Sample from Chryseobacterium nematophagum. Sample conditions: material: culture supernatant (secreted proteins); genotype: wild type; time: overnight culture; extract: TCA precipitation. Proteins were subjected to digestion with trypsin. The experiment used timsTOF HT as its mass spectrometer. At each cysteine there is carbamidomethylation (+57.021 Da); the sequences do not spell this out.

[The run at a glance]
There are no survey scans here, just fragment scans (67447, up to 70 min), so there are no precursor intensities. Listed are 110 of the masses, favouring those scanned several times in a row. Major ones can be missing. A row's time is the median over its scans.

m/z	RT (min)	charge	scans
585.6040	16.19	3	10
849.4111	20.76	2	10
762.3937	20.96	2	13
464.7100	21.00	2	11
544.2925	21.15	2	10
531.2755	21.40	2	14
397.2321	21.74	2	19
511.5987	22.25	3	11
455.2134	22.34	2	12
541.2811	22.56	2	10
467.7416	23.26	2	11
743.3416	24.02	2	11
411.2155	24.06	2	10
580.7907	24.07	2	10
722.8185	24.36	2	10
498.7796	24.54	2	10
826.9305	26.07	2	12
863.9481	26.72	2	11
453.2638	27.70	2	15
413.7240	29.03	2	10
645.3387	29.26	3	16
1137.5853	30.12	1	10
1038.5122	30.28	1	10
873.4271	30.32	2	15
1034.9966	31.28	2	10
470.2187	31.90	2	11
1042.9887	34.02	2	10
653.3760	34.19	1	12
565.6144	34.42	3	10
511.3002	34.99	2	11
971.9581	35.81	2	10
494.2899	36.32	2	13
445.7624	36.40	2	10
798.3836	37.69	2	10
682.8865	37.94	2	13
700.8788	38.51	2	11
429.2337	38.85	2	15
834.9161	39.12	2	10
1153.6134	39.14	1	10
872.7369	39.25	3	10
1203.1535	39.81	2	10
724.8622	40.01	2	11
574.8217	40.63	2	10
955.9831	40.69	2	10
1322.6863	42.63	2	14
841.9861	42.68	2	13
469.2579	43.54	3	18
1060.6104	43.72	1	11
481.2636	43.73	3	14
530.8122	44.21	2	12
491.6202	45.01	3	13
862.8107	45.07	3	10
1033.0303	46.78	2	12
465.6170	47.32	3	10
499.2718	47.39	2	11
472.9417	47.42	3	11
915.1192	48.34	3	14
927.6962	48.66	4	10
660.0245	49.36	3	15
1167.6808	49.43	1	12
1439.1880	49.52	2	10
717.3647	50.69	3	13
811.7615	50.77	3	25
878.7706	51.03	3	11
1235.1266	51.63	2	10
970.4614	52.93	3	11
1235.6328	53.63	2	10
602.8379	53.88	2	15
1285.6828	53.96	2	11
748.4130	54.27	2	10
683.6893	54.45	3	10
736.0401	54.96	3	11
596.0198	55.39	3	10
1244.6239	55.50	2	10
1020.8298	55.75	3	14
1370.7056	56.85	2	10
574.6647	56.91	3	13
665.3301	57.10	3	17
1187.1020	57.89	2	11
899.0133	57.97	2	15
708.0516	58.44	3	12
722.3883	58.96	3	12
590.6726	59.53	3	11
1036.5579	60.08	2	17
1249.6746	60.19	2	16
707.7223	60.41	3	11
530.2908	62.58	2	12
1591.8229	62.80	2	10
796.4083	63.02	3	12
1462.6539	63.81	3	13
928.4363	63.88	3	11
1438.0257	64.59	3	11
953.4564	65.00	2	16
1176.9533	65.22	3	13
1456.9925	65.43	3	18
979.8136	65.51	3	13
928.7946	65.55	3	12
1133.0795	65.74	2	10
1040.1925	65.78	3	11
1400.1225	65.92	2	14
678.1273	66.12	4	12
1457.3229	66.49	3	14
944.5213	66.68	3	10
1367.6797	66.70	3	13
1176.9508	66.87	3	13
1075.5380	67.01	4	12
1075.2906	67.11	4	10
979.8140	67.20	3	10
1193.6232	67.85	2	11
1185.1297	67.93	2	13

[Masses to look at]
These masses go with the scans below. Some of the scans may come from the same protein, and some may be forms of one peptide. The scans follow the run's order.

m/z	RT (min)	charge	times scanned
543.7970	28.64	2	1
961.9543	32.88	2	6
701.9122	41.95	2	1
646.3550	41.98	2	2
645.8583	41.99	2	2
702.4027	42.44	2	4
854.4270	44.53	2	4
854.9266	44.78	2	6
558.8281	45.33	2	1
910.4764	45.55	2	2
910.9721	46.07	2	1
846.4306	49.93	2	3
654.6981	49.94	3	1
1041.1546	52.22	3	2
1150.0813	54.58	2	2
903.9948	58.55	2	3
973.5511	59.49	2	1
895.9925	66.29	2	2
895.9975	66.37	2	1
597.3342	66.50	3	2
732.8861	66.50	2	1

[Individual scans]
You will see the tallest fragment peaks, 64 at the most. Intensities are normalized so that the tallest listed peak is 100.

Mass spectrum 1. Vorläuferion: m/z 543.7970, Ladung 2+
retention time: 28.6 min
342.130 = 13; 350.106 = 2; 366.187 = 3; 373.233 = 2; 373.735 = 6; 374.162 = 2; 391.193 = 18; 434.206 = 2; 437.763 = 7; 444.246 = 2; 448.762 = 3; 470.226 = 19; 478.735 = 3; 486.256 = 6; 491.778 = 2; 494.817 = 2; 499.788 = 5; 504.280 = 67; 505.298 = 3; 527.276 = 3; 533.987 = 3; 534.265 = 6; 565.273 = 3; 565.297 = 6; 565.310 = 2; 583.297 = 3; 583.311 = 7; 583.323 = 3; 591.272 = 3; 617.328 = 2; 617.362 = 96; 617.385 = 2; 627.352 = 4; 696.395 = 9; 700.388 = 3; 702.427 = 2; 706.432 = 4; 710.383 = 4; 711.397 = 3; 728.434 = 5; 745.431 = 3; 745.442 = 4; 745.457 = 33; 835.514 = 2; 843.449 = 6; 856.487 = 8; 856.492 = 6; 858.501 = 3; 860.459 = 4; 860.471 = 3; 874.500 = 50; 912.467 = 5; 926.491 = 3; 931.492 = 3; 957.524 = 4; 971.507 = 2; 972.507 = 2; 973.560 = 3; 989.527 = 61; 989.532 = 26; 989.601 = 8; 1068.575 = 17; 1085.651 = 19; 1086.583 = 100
Likeliest peptide: PDEKIITDR, probability 0.99
Source protein: T9SS C-terminal target domain-containing protein (D1632_00665, A0A3M7LE75)
Marked peaks:
y3	391.193
y4	504.280
y5	617.362
y6	745.457
y6 2+	373.233
y7	874.500
y8	989.527
b3	342.130
b4	470.226
b5	583.311
b6	696.395
b8	912.467
y6-NH3	728.434
y7-H2O	856.487
y8-NH3	972.507
b5-H2O	565.297
prec	1086.583
int(DEKI)	486.256

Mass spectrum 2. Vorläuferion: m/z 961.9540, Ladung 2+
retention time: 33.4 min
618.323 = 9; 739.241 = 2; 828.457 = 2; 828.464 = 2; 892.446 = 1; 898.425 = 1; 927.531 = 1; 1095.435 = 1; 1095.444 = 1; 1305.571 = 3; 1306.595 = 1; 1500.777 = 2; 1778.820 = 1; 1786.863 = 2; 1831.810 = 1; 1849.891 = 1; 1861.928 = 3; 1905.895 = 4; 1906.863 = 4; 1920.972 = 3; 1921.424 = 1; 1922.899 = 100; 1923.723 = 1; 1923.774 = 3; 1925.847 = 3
Likeliest peptide: CFDSNDKEVPIPPNYK, probability 0.90
Source protein: Uncharacterized protein (D1632_05550, A0A3M7LFU7)
Marked peaks:
y5	618.323
y7	828.464
y8	927.531
y13	1500.777
b6	739.241
b9	1095.444
b11	1305.571
prec	1922.899

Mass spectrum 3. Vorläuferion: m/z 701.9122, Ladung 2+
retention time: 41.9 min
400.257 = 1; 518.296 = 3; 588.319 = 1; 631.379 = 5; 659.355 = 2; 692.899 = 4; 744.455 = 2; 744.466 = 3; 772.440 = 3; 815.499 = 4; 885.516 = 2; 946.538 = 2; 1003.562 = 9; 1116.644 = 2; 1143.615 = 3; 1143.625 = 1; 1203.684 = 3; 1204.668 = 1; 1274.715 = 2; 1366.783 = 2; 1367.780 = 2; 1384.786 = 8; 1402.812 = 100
Likeliest peptide: KASLGMAILSNGLK, probability 0.99
Source protein: Uncharacterized protein (D1632_05550, A0A3M7LFU7)
Marked peaks:
y5	518.296
y6	631.379
y7	744.466
y8	815.499
y9	946.538
y10	1003.562
y11	1116.644
y12	1203.684
y13	1274.715
b4	400.257
b6	588.319
b7	659.355
b8	772.440
b9	885.516
b12	1143.615
prec-H2O 2+	692.899
prec	1402.812

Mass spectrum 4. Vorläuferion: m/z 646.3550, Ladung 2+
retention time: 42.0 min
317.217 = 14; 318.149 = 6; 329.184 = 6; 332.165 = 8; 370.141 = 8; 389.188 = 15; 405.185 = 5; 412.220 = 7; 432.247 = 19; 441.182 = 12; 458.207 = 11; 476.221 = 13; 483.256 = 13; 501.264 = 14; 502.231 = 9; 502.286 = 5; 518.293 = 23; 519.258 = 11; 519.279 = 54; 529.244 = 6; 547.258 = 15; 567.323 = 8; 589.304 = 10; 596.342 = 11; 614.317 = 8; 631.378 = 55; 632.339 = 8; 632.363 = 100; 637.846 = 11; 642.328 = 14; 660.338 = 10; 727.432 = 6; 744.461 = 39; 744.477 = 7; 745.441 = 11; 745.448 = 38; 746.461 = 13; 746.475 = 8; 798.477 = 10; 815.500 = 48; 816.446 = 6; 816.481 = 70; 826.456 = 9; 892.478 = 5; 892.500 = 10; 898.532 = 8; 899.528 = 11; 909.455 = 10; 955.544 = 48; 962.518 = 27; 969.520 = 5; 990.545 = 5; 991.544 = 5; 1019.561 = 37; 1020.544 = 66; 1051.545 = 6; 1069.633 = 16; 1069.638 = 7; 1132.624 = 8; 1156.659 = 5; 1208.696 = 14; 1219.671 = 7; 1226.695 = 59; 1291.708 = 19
Likeliest peptide: ASLGM[Oxidation]AILSN[Deamidated]GLK, probability 0.99
Source protein: Uncharacterized protein (D1632_05550, A0A3M7LFU7)
Marked peaks:
y3	317.217
y4	432.247
y5	519.279
y6	632.363
y7	745.448
y8	816.481
y10	1020.544
y11 2+	567.323
b4	329.184
b5	476.221
b6	547.258
b7	660.338
y5-H2O	501.264
y7-H2O	727.432
y8-H2O	798.477
y9-CH4SO	899.528
y11-CH4SO	1069.633
y12-CH4SO	1156.659
b5-CH4SO	412.220
b5-H2O	458.207
b6-CH4SO	483.256
b6-H2O	529.244
b7-CH4SO	596.342
b7-H2O	642.328
a6	519.258
prec-NH3 2+	637.846
int(LGM[Oxidation])	318.149
int(M[Oxidation]AI)	332.165
int(LGM[Oxidation]A)	389.188
int(SLGM[Oxidation])	405.185

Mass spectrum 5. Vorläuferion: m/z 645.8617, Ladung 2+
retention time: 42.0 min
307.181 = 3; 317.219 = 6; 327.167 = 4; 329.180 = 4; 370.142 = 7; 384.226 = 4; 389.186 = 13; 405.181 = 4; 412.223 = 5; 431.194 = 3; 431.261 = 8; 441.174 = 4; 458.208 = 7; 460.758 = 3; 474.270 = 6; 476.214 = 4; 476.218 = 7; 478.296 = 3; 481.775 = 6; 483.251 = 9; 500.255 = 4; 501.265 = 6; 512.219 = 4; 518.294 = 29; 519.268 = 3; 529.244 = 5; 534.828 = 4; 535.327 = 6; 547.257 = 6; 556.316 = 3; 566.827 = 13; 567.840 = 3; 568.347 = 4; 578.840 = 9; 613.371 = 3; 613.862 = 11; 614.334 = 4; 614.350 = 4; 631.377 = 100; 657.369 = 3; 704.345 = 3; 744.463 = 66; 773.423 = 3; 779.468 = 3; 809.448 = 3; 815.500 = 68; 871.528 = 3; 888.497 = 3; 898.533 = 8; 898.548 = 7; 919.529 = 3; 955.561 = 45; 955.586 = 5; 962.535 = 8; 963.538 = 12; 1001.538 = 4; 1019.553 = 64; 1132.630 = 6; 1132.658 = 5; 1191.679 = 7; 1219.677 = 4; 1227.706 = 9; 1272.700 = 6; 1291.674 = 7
Relative to scan 4, the neutral mass is about 0.99 Da lighter. Recurring here: scan 4's b4, b5, b6 and y3. Shifted by that mass: that scan's y4 to 431.261, y5 to 518.294, y6 to 631.377, y7 to 744.463, y8 to 815.500.
Likeliest peptide: ASLGM[Oxidation]AILSNGLK, probability 0.99
Source protein: Uncharacterized protein (D1632_05550, A0A3M7LFU7)
Marked peaks:
y3	317.219
y4	431.261
y5	518.294
y6	631.377
y7	744.463
y8	815.500
y9	962.535
y9 2+	481.775
y10	1019.553
y11	1132.630
y11 2+	566.827
y12	1219.677
b4	329.180
b5	476.218
b6	547.257
b8	773.423
y5-NH3	501.265
y6-H2O	613.371
y6-NH3	614.350
y9-CH4SO	898.533
y10-CH4SO	955.561
y10-H2O	1001.538
y11-CH4SO 2+	534.828
b5-H2O	458.208
b6-H2O	529.244
prec-CH4SO 2+	613.862
int(LGM[Oxidation]A)	389.186
int(SLGM[Oxidation])	405.181

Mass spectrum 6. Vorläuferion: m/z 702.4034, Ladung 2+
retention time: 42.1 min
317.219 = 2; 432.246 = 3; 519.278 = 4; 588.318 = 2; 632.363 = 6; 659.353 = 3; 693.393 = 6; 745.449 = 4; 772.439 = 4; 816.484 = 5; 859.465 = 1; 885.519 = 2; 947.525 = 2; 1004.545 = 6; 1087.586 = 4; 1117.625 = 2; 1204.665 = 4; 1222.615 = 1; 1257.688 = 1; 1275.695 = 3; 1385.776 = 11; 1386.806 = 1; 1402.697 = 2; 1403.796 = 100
Relative to scan 3, this peptide measures about 0.98 Da heavier. Shared peaks include that scan's b6, b7, b8 and b9. Moved by the same mass: that scan's y5 to 519.278, y6 to 632.363, y7 to 745.449, y8 to 816.484, y9 to 947.525.
Likeliest peptide: KASLGMAILSN[Deamidated]GLK, probability 0.99
Source protein: Uncharacterized protein (D1632_05550, A0A3M7LFU7)
Marked peaks:
y3	317.219
y4	432.246
y5	519.278
y6	632.363
y7	745.449
y8	816.484
y9	947.525
y10	1004.545
y11	1117.625
y12	1204.665
y13	1275.695
b6	588.318
b7	659.353
b8	772.439
b9	885.519
b11	1087.586
b13	1257.688
prec-H2O 2+	693.393
prec	1403.796

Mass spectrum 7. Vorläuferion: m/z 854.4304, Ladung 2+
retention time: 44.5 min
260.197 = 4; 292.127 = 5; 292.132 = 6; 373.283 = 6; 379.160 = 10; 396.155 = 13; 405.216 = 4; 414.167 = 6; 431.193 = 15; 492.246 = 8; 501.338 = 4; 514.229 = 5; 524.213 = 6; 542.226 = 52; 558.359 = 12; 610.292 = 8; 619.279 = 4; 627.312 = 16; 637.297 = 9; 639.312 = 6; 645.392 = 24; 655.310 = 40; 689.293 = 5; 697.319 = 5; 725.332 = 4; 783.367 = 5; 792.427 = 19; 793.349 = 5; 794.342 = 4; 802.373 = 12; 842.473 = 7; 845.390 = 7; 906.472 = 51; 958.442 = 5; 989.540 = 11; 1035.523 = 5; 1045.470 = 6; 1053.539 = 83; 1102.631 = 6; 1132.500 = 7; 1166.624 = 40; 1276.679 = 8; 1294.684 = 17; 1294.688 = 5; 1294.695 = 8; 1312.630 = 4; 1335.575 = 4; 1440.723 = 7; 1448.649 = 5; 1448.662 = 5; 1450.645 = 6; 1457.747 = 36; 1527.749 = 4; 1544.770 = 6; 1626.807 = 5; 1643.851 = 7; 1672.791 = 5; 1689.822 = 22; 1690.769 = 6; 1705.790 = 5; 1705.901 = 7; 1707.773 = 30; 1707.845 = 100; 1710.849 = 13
Likeliest peptide: YSYQIFNM[Oxidation]SGQIIK, probability 0.99
Source protein: T9SS C-terminal target domain-containing protein (D1632_00665, A0A3M7LE75)
Marked peaks:
y2	260.197
y3	373.283
y4	501.338
y5	558.359
y6	645.392
y7	792.427
y8	906.472
y9	1053.539
y10	1166.624
y11	1294.684
y12	1457.747
y13	1544.770
b3	414.167
b4	542.226
b5	655.310
b6	802.373
b11	1335.575
b12	1448.649
y8-CH4SO	842.473
y9-CH4SO	989.540
y9-H2O	1035.523
y10-CH4SO	1102.631
y11-H2O	1276.679
y12-NH3	1440.723
y13-NH3	1527.749
b3-H2O	396.155
b4-H2O	524.213
b5-H2O	637.297
a4	514.229
a5	627.312
prec	1707.845
int(YQ)	292.127
int(SYQ)	379.160
int(YQI)	405.216
int(SYQI)	492.246
Probably mixed in: GSLGGGFSSGGFSGGSFSR, 2+, precursor 854.39. Ions: y6 610.292, y10 958.442, y11 1045.470, y12 1132.500

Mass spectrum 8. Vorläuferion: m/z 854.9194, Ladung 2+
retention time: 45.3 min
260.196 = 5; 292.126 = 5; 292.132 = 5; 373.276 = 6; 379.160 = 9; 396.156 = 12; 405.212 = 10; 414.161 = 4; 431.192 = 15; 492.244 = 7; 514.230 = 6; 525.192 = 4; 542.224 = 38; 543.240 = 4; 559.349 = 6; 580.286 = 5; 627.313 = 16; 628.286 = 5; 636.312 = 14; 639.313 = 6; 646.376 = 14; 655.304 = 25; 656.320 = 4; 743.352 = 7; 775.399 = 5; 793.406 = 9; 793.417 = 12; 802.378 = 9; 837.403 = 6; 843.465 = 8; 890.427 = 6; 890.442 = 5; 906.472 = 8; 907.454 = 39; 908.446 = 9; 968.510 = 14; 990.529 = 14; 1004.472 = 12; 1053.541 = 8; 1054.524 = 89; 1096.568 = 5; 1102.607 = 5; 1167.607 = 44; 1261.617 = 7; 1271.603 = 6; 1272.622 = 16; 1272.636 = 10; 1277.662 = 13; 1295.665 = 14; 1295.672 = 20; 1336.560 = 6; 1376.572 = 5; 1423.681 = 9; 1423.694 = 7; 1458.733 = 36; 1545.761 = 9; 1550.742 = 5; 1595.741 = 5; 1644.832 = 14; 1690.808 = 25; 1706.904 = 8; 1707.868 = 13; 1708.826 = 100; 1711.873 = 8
Against scan 7, the neutral mass is about 0.98 Da heavier. Recurring here: that scan's b3, b4, b5, b6, y2 and y3. Shifted by that mass: scan 7's b11 to 1336.560, y5 to 559.349, y6 to 646.376, y7 to 793.417, y8 to 907.454.
Likeliest peptide: YSYQIFNM[Oxidation]SGQ[Deamidated]IIK, probability 0.95
Source protein: T9SS C-terminal target domain-containing protein (D1632_00665, A0A3M7LE75)
Marked peaks:
y2	260.196
y3	373.276
y5	559.349
y6	646.376
y7	793.417
y8	907.454
y9	1054.524
y10	1167.607
y11	1295.665
y12	1458.733
y13	1545.761
b3	414.161
b4	542.224
b5	655.304
b6	802.378
b11	1336.560
y7-H2O	775.399
y8-NH3	890.427
y9-CH4SO	990.529
y11-H2O	1277.662
b3-H2O	396.156
b4-NH3	525.192
a4	514.230
a5	627.313
prec	1708.826
int(YQ)	292.132
int(SYQ)	379.160
int(YQI)	405.212
int(SYQI)	492.244

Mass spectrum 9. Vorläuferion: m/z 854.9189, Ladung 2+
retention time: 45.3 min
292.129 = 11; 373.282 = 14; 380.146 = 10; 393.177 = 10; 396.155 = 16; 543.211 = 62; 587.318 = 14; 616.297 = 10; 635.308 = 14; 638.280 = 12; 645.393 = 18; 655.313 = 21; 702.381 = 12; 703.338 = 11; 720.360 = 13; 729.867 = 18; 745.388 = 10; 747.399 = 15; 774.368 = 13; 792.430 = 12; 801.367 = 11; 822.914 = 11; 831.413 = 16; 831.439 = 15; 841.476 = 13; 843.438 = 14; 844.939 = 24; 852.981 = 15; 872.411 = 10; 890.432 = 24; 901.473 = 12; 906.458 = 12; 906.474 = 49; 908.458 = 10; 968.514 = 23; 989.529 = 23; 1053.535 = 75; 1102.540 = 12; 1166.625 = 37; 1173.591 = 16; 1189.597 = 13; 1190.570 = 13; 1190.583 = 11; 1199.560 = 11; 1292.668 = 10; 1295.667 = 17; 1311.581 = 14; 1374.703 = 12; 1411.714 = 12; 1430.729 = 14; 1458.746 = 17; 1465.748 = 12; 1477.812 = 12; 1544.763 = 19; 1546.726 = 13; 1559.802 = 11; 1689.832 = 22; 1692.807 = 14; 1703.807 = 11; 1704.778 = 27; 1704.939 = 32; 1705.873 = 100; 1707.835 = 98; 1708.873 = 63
The same precursor as scan 8 and at about the same time. A modification may sit on another residue here, which would move the fragments between the two sites. Shared peaks include scan 8's y3, y11 and y12.
Likeliest peptide: YSYQ[Deamidated]IFNM[Oxidation]SGQIIK, probability 0.99
Source protein: T9SS C-terminal target domain-containing protein (D1632_00665, A0A3M7LE75)
Marked peaks:
y3	373.282
y6	645.393
y7	792.430
y8	906.474
y9	1053.535
y10	1166.625
y11	1295.667
y12	1458.746
y12 2+	729.867
b4	543.211
b3-H2O	396.155
b5-H2O	638.280
prec-CH4SO 2+	822.914
int(SYQ[Deamidated])	380.146

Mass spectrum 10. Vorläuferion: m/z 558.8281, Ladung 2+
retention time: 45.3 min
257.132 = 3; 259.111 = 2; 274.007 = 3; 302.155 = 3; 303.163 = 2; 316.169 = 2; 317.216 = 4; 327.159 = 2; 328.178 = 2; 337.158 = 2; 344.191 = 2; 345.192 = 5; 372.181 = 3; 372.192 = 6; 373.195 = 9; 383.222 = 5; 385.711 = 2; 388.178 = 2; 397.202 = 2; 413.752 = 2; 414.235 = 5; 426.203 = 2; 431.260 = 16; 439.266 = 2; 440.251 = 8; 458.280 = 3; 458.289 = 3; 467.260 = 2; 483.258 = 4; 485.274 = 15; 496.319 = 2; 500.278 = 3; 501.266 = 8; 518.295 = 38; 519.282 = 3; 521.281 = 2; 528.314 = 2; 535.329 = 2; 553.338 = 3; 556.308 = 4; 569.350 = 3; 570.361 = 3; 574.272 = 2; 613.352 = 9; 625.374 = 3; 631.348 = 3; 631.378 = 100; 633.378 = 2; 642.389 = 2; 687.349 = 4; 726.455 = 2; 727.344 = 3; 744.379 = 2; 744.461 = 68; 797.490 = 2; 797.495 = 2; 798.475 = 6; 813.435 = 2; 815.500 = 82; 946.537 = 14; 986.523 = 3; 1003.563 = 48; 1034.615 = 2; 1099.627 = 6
Relative to scan 3, the neutral mass is about 286.17 Da lighter. Recurring here: that scan's y5, y6, y7, y8, y9 and y10. Shifted by that mass: scan 3's b6 to 302.155 (b3 here), b7 to 373.195 (b4 here).
Likeliest peptide: LGMAILSNGLK, probability 0.99
Source protein: Uncharacterized protein (D1632_05550, A0A3M7LFU7)
Marked peaks:
y3	317.216
y4	431.260
y5	518.295
y6	631.378
y7	744.461
y8	815.500
y9	946.537
y10	1003.563
b3	302.155
b4	373.195
y4-NH3	414.235
y5-H2O	500.278
y5-NH3	501.266
y7-H2O	726.455
y8-H2O	797.490
y8-NH3	798.475
y10-NH3	986.523
int(MAI)	316.169

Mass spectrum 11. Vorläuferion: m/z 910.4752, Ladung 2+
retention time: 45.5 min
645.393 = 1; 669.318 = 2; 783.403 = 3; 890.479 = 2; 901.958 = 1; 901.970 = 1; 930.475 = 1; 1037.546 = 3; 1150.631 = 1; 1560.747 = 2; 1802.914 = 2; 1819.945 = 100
Likeliest peptide: KYSYQIFNMSGQIIK, probability 0.90
Source protein: T9SS C-terminal target domain-containing protein (D1632_00665, A0A3M7LE75)
Marked peaks:
y6	645.393
y8	890.479
y9	1037.546
y10	1150.631
b6	783.403
b7	930.475
b13	1560.747
prec-NH3 2+	901.958
prec	1819.945

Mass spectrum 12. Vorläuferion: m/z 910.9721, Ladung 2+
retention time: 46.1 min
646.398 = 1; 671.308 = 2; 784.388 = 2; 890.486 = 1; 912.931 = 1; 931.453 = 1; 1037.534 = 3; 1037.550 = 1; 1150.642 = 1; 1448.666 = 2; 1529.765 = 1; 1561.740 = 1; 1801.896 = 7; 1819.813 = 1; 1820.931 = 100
Against scan 11, this peptide measures about 0.99 Da heavier. Recurring here: that scan's y8, y9 and y10. Moved by the same mass: scan 11's b6 to 784.388, b7 to 931.453, b13 to 1561.740.
Likeliest peptide: KYSYQ[Deamidated]IFNMSGQIIK, probability 0.85
Source protein: T9SS C-terminal target domain-containing protein (D1632_00665, A0A3M7LE75)
Marked peaks:
y8	890.486
y9	1037.550
y10	1150.642
y13	1529.765
b5	671.308
b6	784.388
b7	931.453
b12	1448.666
b13	1561.740
prec	1820.931

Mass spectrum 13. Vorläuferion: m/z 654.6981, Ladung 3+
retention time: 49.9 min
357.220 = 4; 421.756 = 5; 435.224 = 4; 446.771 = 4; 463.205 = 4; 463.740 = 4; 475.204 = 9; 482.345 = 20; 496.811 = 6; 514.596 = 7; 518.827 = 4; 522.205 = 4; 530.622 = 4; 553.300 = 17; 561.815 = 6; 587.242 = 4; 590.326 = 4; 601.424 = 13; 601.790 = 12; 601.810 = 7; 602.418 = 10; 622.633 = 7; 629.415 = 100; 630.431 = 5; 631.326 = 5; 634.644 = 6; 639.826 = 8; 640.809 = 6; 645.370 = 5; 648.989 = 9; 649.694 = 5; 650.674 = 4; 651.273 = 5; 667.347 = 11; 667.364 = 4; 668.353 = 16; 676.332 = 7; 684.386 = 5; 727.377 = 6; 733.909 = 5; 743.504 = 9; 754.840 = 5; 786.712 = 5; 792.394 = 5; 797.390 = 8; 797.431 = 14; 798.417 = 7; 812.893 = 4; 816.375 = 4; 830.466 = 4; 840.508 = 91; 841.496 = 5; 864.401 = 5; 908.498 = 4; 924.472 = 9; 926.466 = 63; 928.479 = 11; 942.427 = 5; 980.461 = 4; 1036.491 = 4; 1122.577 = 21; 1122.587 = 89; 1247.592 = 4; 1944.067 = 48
Likeliest peptide: RIVLFPNPVENM[Oxidation]LYIK, probability 0.80
Source protein: T9SS C-terminal target domain-containing protein (D1632_00665, A0A3M7LE75), if the peptide is right
Marked peaks:
y6	797.431
y7	926.466
y7 2+	463.740
y9	1122.587
y11 2+	667.347
b4	482.345
b5	629.415
b7	840.508
b9 2+	518.827
b15 2+	908.498
a5	601.424

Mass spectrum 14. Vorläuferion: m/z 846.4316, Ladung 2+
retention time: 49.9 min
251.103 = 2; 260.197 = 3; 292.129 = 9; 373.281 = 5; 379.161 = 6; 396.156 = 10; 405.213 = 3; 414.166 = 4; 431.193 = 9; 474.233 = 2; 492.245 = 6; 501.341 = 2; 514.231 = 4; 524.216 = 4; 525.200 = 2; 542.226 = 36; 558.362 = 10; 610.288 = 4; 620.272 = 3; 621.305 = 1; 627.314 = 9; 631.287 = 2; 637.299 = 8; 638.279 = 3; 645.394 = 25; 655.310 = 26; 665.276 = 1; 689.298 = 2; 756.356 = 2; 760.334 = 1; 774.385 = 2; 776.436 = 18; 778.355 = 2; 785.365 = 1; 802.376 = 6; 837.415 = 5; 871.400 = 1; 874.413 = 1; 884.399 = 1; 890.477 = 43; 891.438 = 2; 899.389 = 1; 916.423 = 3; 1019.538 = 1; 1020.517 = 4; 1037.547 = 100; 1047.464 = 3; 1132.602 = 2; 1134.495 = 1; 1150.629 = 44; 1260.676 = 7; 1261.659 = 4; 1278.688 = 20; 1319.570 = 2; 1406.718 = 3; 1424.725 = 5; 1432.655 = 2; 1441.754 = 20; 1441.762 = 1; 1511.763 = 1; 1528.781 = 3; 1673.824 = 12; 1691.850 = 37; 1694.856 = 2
Against scan 7, the neutral mass is about 16.00 Da lighter. Shared peaks include that scan's b4, b5, b6, y2, y3, y4, y5 and y6. Shifted by that mass: that scan's b11 to 1319.570, b12 to 1432.655, y7 to 776.436, y8 to 890.477, y9 to 1037.547.
Likeliest peptide: YSYQIFNMSGQIIK, probability 0.99
Source protein: T9SS C-terminal target domain-containing protein (D1632_00665, A0A3M7LE75)
Marked peaks:
y2	260.197
y3	373.281
y4	501.341
y5	558.362
y6	645.394
y7	776.436
y8	890.477
y9	1037.547
y10	1150.629
y11	1278.688
y12	1441.754
y13	1528.781
b2	251.103
b3	414.166
b4	542.226
b5	655.310
b6	802.376
b7	916.423
b8	1047.464
b9	1134.495
b11	1319.570
b12	1432.655
y9-H2O	1019.538
y9-NH3	1020.517
y11-H2O	1260.676
y11-NH3	1261.659
y12-NH3	1424.725
y13-NH3	1511.763
b3-H2O	396.156
b4-H2O	524.216
b4-NH3	525.200
b5-H2O	637.299
b5-NH3	638.279
b7-NH3	899.389
a4	514.231
a5	627.314
a6	774.385
prec-H2O 2+	837.415
prec	1691.850
int(YQ)	292.129
int(SYQ)	379.161
int(YQI)	405.213
int(SYQI)	492.245

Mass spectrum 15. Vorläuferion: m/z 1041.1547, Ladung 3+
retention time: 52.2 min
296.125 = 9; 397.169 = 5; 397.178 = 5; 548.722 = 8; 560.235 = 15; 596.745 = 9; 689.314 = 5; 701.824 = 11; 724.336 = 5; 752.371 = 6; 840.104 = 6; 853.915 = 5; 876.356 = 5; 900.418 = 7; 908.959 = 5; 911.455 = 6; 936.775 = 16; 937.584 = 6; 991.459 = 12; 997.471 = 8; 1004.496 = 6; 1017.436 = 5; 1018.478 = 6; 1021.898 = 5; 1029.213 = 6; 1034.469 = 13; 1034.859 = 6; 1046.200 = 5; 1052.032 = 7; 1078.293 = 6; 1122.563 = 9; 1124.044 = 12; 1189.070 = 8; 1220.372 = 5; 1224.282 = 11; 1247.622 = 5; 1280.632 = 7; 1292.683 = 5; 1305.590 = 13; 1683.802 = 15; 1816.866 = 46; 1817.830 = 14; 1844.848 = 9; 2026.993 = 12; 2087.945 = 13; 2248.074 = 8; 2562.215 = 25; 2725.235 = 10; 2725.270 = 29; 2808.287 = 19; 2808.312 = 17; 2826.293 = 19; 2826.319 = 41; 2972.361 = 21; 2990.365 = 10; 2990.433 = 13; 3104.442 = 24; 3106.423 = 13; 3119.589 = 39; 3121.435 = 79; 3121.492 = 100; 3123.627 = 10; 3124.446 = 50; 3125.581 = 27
Relative to scan 2, this peptide measures about 1198.55 Da heavier. Shared peaks include scan 2's b11. Shifted by that mass: scan 2's y5 to 1816.866 (y15 here), y7 to 2026.993 (y17 here).
Likeliest peptide: CFDSNDKEVPIPPNYKDLIMNAYTYN, probability 0.90
Source protein: Uncharacterized protein (D1632_05550, A0A3M7LFU7)
Marked peaks:
y2	296.125
y3	397.169
y4	560.235
y7	876.356
y15	1816.866
y17	2026.993
b10 2+	596.745
b11	1305.590
b12 2+	701.824
b20 2+	1189.070
b22	2562.215
b23	2725.270
b24	2826.319
y15-NH3 2+	900.418
b24-H2O	2808.312
b25-NH3	2972.361
prec	3121.435

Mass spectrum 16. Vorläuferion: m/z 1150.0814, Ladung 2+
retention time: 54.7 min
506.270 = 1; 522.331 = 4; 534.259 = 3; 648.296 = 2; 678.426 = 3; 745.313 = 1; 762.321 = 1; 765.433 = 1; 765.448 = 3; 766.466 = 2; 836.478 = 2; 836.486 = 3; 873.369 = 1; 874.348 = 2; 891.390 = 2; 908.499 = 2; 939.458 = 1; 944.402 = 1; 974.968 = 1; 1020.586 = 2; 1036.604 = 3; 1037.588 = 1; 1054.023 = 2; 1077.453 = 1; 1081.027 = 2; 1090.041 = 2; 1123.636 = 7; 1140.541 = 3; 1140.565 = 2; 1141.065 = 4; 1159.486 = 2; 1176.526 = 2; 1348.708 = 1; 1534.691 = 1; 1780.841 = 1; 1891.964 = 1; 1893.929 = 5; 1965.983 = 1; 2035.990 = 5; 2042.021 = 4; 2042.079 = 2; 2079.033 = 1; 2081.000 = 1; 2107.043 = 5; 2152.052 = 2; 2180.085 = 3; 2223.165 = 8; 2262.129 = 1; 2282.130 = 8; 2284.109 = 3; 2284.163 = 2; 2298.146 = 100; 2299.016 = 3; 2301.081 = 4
Likeliest peptide: SGIFENNQ[Deamidated]ADVSSLASGVYLVK, probability 0.75; SGIFENN[Deamidated]QADVSSLASGVYLVK, probability 0.20
The doubt is over which residue is modified.
Source protein: T9SS C-terminal target domain-containing protein (D1632_00665, A0A3M7LE75)
Marked peaks, assuming the first:
y4	522.331
y6	678.426
y7	765.448
y8	836.486
y10	1036.604
y11	1123.636
y19	2042.021
b5	534.259
b6	648.296
b8	891.390
b10	1077.453
b11	1176.526
b15	1534.691
y18-NH3 2+	939.458
b7-NH3	745.313
b8-H2O	873.369
b8-NH3	874.348
b9-H2O	944.402
b11-NH3	1159.486
b20-H2O	2035.990
prec-H2O 2+	1141.065

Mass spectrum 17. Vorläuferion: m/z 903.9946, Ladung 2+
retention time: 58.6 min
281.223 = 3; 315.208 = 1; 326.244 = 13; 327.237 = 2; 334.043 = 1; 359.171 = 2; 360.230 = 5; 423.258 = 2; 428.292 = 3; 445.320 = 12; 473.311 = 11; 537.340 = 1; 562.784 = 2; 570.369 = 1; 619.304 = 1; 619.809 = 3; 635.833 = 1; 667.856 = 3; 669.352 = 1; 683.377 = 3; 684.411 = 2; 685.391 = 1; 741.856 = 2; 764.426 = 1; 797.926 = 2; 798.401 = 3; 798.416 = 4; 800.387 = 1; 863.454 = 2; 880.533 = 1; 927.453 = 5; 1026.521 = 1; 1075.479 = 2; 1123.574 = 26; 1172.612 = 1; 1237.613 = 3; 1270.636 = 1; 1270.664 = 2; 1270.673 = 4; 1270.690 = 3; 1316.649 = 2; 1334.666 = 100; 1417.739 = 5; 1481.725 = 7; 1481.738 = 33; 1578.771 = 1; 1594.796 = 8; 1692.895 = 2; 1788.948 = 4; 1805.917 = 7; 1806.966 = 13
Likeliest peptide: IVLFPNPVEN[Deamidated]M[Oxidation]LYIK, probability 0.98
Source protein: T9SS C-terminal target domain-containing protein (D1632_00665, A0A3M7LE75)
Marked peaks:
y3	423.258
y5	683.377
y6	798.401
y7	927.453
y8	1026.521
y9	1123.574
y10	1237.613
y10 2+	619.304
y11	1334.666
y12	1481.738
y13	1594.796
y13 2+	797.926
b3	326.244
b4	473.311
b5	570.369
b6	684.411
b8	880.533
y7-CH4SO	863.454
y11-CH4SO	1270.664
y11-H2O	1316.649
y12-CH4SO	1417.739
b7-NH3	764.426
a4	445.320
prec	1806.966
int(FPN)	359.171
int(VLF)	360.230

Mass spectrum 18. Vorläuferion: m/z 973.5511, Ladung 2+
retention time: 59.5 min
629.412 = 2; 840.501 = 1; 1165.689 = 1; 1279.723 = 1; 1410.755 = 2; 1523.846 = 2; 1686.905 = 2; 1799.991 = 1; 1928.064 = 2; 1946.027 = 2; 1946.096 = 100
Likeliest peptide: RIVLFPNPVENMLYIK, probability 0.90
Source protein: T9SS C-terminal target domain-containing protein (D1632_00665, A0A3M7LE75)
Marked peaks:
b5	629.412
b7	840.501
b10	1165.689
b11	1279.723
b12	1410.755
b13	1523.846
b14	1686.905
b15	1799.991
prec	1946.096

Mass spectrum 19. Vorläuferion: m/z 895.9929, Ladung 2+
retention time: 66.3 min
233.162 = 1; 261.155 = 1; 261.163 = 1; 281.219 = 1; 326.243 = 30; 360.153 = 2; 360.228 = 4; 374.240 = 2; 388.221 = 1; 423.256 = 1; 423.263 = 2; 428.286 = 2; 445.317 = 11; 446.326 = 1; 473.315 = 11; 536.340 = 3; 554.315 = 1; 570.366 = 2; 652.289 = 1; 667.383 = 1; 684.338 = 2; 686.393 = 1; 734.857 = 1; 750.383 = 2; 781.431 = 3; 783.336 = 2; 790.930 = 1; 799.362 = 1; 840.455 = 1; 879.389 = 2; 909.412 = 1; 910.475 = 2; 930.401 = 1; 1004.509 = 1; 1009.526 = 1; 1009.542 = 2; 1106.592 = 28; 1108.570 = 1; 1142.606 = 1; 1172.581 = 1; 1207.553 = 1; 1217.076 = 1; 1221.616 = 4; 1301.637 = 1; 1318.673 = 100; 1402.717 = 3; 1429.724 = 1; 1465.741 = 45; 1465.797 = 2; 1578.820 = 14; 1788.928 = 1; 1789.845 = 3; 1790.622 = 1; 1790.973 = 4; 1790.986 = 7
Against scan 17, this peptide measures about 16.00 Da lighter. The peaks in common include scan 17's b3, b4, b5 and y3. Shifted by that mass: scan 17's y5 to 667.383, y10 to 1221.616, y11 to 1318.673, y12 to 1465.741, y13 to 1578.820.
Likeliest peptide: IVLFPN[Deamidated]PVENMLYIK, probability 0.99
Source protein: T9SS C-terminal target domain-containing protein (D1632_00665, A0A3M7LE75)
Marked peaks:
y3	423.263
y4	536.340
y5	667.383
y6	781.431
y7	910.475
y8	1009.542
y9	1106.592
y10	1221.616
y11	1318.673
y12	1465.741
y13	1578.820
b3	326.243
b4	473.315
b5	570.366
y11-NH3	1301.637
a4	445.317
prec	1790.973
int(LF)	261.163
int(FPN[Deamidated])	360.153
int(VLF)	360.228
int(PN[Deamidated]PVEN)	652.289
int(PVENML)	684.338

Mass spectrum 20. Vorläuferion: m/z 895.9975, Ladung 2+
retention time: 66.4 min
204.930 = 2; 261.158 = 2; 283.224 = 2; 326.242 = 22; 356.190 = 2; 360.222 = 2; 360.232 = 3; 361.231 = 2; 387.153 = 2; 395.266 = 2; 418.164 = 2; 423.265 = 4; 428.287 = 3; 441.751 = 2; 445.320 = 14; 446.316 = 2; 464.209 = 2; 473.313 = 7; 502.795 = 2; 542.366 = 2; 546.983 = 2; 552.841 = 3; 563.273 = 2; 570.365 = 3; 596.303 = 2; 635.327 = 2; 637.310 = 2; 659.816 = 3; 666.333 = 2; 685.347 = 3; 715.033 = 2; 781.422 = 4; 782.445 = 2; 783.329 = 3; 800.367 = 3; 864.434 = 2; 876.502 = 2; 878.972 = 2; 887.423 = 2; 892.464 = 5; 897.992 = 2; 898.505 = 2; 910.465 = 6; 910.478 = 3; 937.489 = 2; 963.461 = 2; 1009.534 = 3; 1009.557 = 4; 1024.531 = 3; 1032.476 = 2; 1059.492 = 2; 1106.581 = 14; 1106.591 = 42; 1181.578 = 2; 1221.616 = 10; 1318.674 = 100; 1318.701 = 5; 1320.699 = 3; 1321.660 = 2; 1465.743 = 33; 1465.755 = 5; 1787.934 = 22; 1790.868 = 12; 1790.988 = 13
Same precursor as scan 19 and at about the same time. Recurring here: scan 19's y3, y6, y7, y8, y9, y10, y11 and y12.
Likeliest peptide: IVLFPN[Deamidated]PVENMLYIK, probability 0.99
Source protein: T9SS C-terminal target domain-containing protein (D1632_00665, A0A3M7LE75)
Marked peaks:
y3	423.265
y6	781.422
y7	910.465
y8	1009.534
y9	1106.591
y10	1221.616
y11	1318.674
y12	1465.743
b3	326.242
b4	473.313
b5	570.365
b7	782.445
y7-H2O	892.464
a4	445.320
a5	542.366
int(LF)	261.158

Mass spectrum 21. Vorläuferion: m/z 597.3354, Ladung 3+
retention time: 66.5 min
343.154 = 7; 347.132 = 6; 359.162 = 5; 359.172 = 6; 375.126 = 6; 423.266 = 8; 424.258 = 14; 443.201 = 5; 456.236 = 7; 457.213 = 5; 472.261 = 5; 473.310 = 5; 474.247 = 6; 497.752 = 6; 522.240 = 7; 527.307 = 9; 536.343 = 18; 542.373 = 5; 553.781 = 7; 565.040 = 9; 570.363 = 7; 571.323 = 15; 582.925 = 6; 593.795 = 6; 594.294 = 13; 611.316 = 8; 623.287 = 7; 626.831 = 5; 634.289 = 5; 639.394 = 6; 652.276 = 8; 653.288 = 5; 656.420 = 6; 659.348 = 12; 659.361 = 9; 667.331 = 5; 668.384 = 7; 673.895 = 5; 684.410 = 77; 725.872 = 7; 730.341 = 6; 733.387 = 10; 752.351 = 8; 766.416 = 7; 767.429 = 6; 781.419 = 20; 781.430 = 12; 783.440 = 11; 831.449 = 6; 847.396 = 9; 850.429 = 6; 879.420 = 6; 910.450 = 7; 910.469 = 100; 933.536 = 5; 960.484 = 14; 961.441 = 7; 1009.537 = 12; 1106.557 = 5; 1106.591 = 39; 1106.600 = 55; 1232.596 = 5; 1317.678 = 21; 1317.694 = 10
Against scan 19, the neutral mass is about 0.99 Da lighter. The peaks in common include that scan's b4, b5, y3, y4, y6, y7, y8 and y9. Moved by the same mass: that scan's y11 to 1317.694.
Likeliest peptide: IVLFPNPVENMLYIK, probability 0.99
Source protein: T9SS C-terminal target domain-containing protein (D1632_00665, A0A3M7LE75)
Marked peaks:
y3	423.266
y4	536.343
y6	781.430
y7	910.469
y8	1009.537
y9	1106.591
y11	1317.694
y11 2+	659.348
b4	473.310
b5	570.363
b6	684.410
a5	542.373
int(FPN)	359.172
int(NMLY)	522.240

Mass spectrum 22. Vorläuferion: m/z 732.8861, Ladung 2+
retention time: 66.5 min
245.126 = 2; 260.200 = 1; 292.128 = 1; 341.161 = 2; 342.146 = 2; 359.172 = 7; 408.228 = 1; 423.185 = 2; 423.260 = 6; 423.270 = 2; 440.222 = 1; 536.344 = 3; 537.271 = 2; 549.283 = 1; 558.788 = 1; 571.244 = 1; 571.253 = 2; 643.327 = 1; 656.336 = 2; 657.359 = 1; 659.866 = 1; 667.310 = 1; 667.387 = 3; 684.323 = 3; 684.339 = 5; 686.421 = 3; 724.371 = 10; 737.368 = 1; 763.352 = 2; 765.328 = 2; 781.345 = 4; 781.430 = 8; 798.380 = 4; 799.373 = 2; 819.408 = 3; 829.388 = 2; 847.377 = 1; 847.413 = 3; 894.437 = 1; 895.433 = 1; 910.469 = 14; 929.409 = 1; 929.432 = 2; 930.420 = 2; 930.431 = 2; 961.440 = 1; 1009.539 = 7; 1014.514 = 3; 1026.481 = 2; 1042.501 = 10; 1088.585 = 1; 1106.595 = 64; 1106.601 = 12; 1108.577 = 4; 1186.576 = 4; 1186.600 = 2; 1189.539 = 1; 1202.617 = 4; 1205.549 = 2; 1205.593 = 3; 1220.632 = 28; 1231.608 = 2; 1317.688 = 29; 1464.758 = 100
Compared with scan 21, this peptide measures about 325.23 Da lighter. The peaks in common include scan 21's y3, y4, y6, y7, y8, y9 and y11.
Likeliest peptide: FPNPVENMLYIK, probability 0.99
Source protein: T9SS C-terminal target domain-containing protein (D1632_00665, A0A3M7LE75)
Marked peaks:
y2	260.200
y3	423.260
y4	536.344
y5	667.387
y6	781.430
y7	910.469
y8	1009.539
y9	1106.595
y10	1220.632
y11	1317.688
b2	245.126
b3	359.172
b6	684.339
b7	798.380
b8	929.409
b9	1042.501
b10	1205.549
y9-H2O	1088.585
y10-H2O	1202.617
b3-H2O	341.161
b3-NH3	342.146
b6-NH3	667.310
b7-NH3	781.345
a6	656.336
a9	1014.514
prec-NH3 2+	724.371
prec	1464.758
int(PNPV)	408.228
int(PNPVE)	537.271
int(PVENM)	571.253

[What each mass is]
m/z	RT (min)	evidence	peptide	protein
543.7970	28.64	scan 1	PDEKIITDR	T9SS C-terminal target domain-containing protein (A0A3M7LE75)
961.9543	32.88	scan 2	CFDSNDKEVPIPPNYK	Uncharacterized protein (A0A3M7LFU7)
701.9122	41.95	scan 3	KASLGMAILSNGLK	Uncharacterized protein (A0A3M7LFU7)
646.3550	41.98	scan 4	ASLGM[Oxidation]AILSN[Deamidated]GLK	Uncharacterized protein (A0A3M7LFU7)
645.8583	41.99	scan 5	ASLGM[Oxidation]AILSNGLK	Uncharacterized protein (A0A3M7LFU7)
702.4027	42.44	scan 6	KASLGMAILSN[Deamidated]GLK	Uncharacterized protein (A0A3M7LFU7)
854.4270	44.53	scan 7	YSYQIFNM[Oxidation]SGQIIK	T9SS C-terminal target domain-containing protein (A0A3M7LE75)
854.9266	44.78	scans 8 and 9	YSYQ[Deamidated]IFNM[Oxidation]SGQIIK	T9SS C-terminal target domain-containing protein (A0A3M7LE75)
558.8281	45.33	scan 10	LGMAILSNGLK	Uncharacterized protein (A0A3M7LFU7)
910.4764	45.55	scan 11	KYSYQIFNMSGQIIK	T9SS C-terminal target domain-containing protein (A0A3M7LE75)
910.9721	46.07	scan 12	KYSYQ[Deamidated]IFNMSGQIIK	T9SS C-terminal target domain-containing protein (A0A3M7LE75)
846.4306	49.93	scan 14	YSYQIFNMSGQIIK	T9SS C-terminal target domain-containing protein (A0A3M7LE75)
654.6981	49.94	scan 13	RIVLFPNPVENM[Oxidation]LYIK (uncertain)	T9SS C-terminal target domain-containing protein (A0A3M7LE75), if the peptide is right
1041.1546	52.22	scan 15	CFDSNDKEVPIPPNYKDLIMNAYTYN	Uncharacterized protein (A0A3M7LFU7)
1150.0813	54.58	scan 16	SGIFENNQ[Deamidated]ADVSSLASGVYLVK (site uncertain)	T9SS C-terminal target domain-containing protein (A0A3M7LE75)
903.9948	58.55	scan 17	IVLFPNPVEN[Deamidated]M[Oxidation]LYIK	T9SS C-terminal target domain-containing protein (A0A3M7LE75)
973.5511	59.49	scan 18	RIVLFPNPVENMLYIK	T9SS C-terminal target domain-containing protein (A0A3M7LE75)
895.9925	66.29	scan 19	IVLFPN[Deamidated]PVENMLYIK	T9SS C-terminal target domain-containing protein (A0A3M7LE75)
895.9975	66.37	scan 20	IVLFPN[Deamidated]PVENMLYIK	T9SS C-terminal target domain-containing protein (A0A3M7LE75)
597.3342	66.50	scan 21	IVLFPNPVENMLYIK	T9SS C-terminal target domain-containing protein (A0A3M7LE75)
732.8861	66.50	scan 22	FPNPVENMLYIK	T9SS C-terminal target domain-containing protein (A0A3M7LE75)

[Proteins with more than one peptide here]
- Scans 1, 7, 8, 9, 11, 12, 14, 16, 17, 18, 19, 20, 21 and 22: 7 peptides of T9SS C-terminal target domain-containing protein (D1632_00665, A0A3M7LE75). These scans cover residues 1087-1110 and 1116-1152 of its 1164 residues. Scan 13 may belong here too.
- Scans 2, 3, 4, 5, 6, 10 and 15: 5 peptides of Uncharacterized protein (D1632_05550, A0A3M7LFU7). These scans cover residues 41-54 and 79-104 of its 104 residues.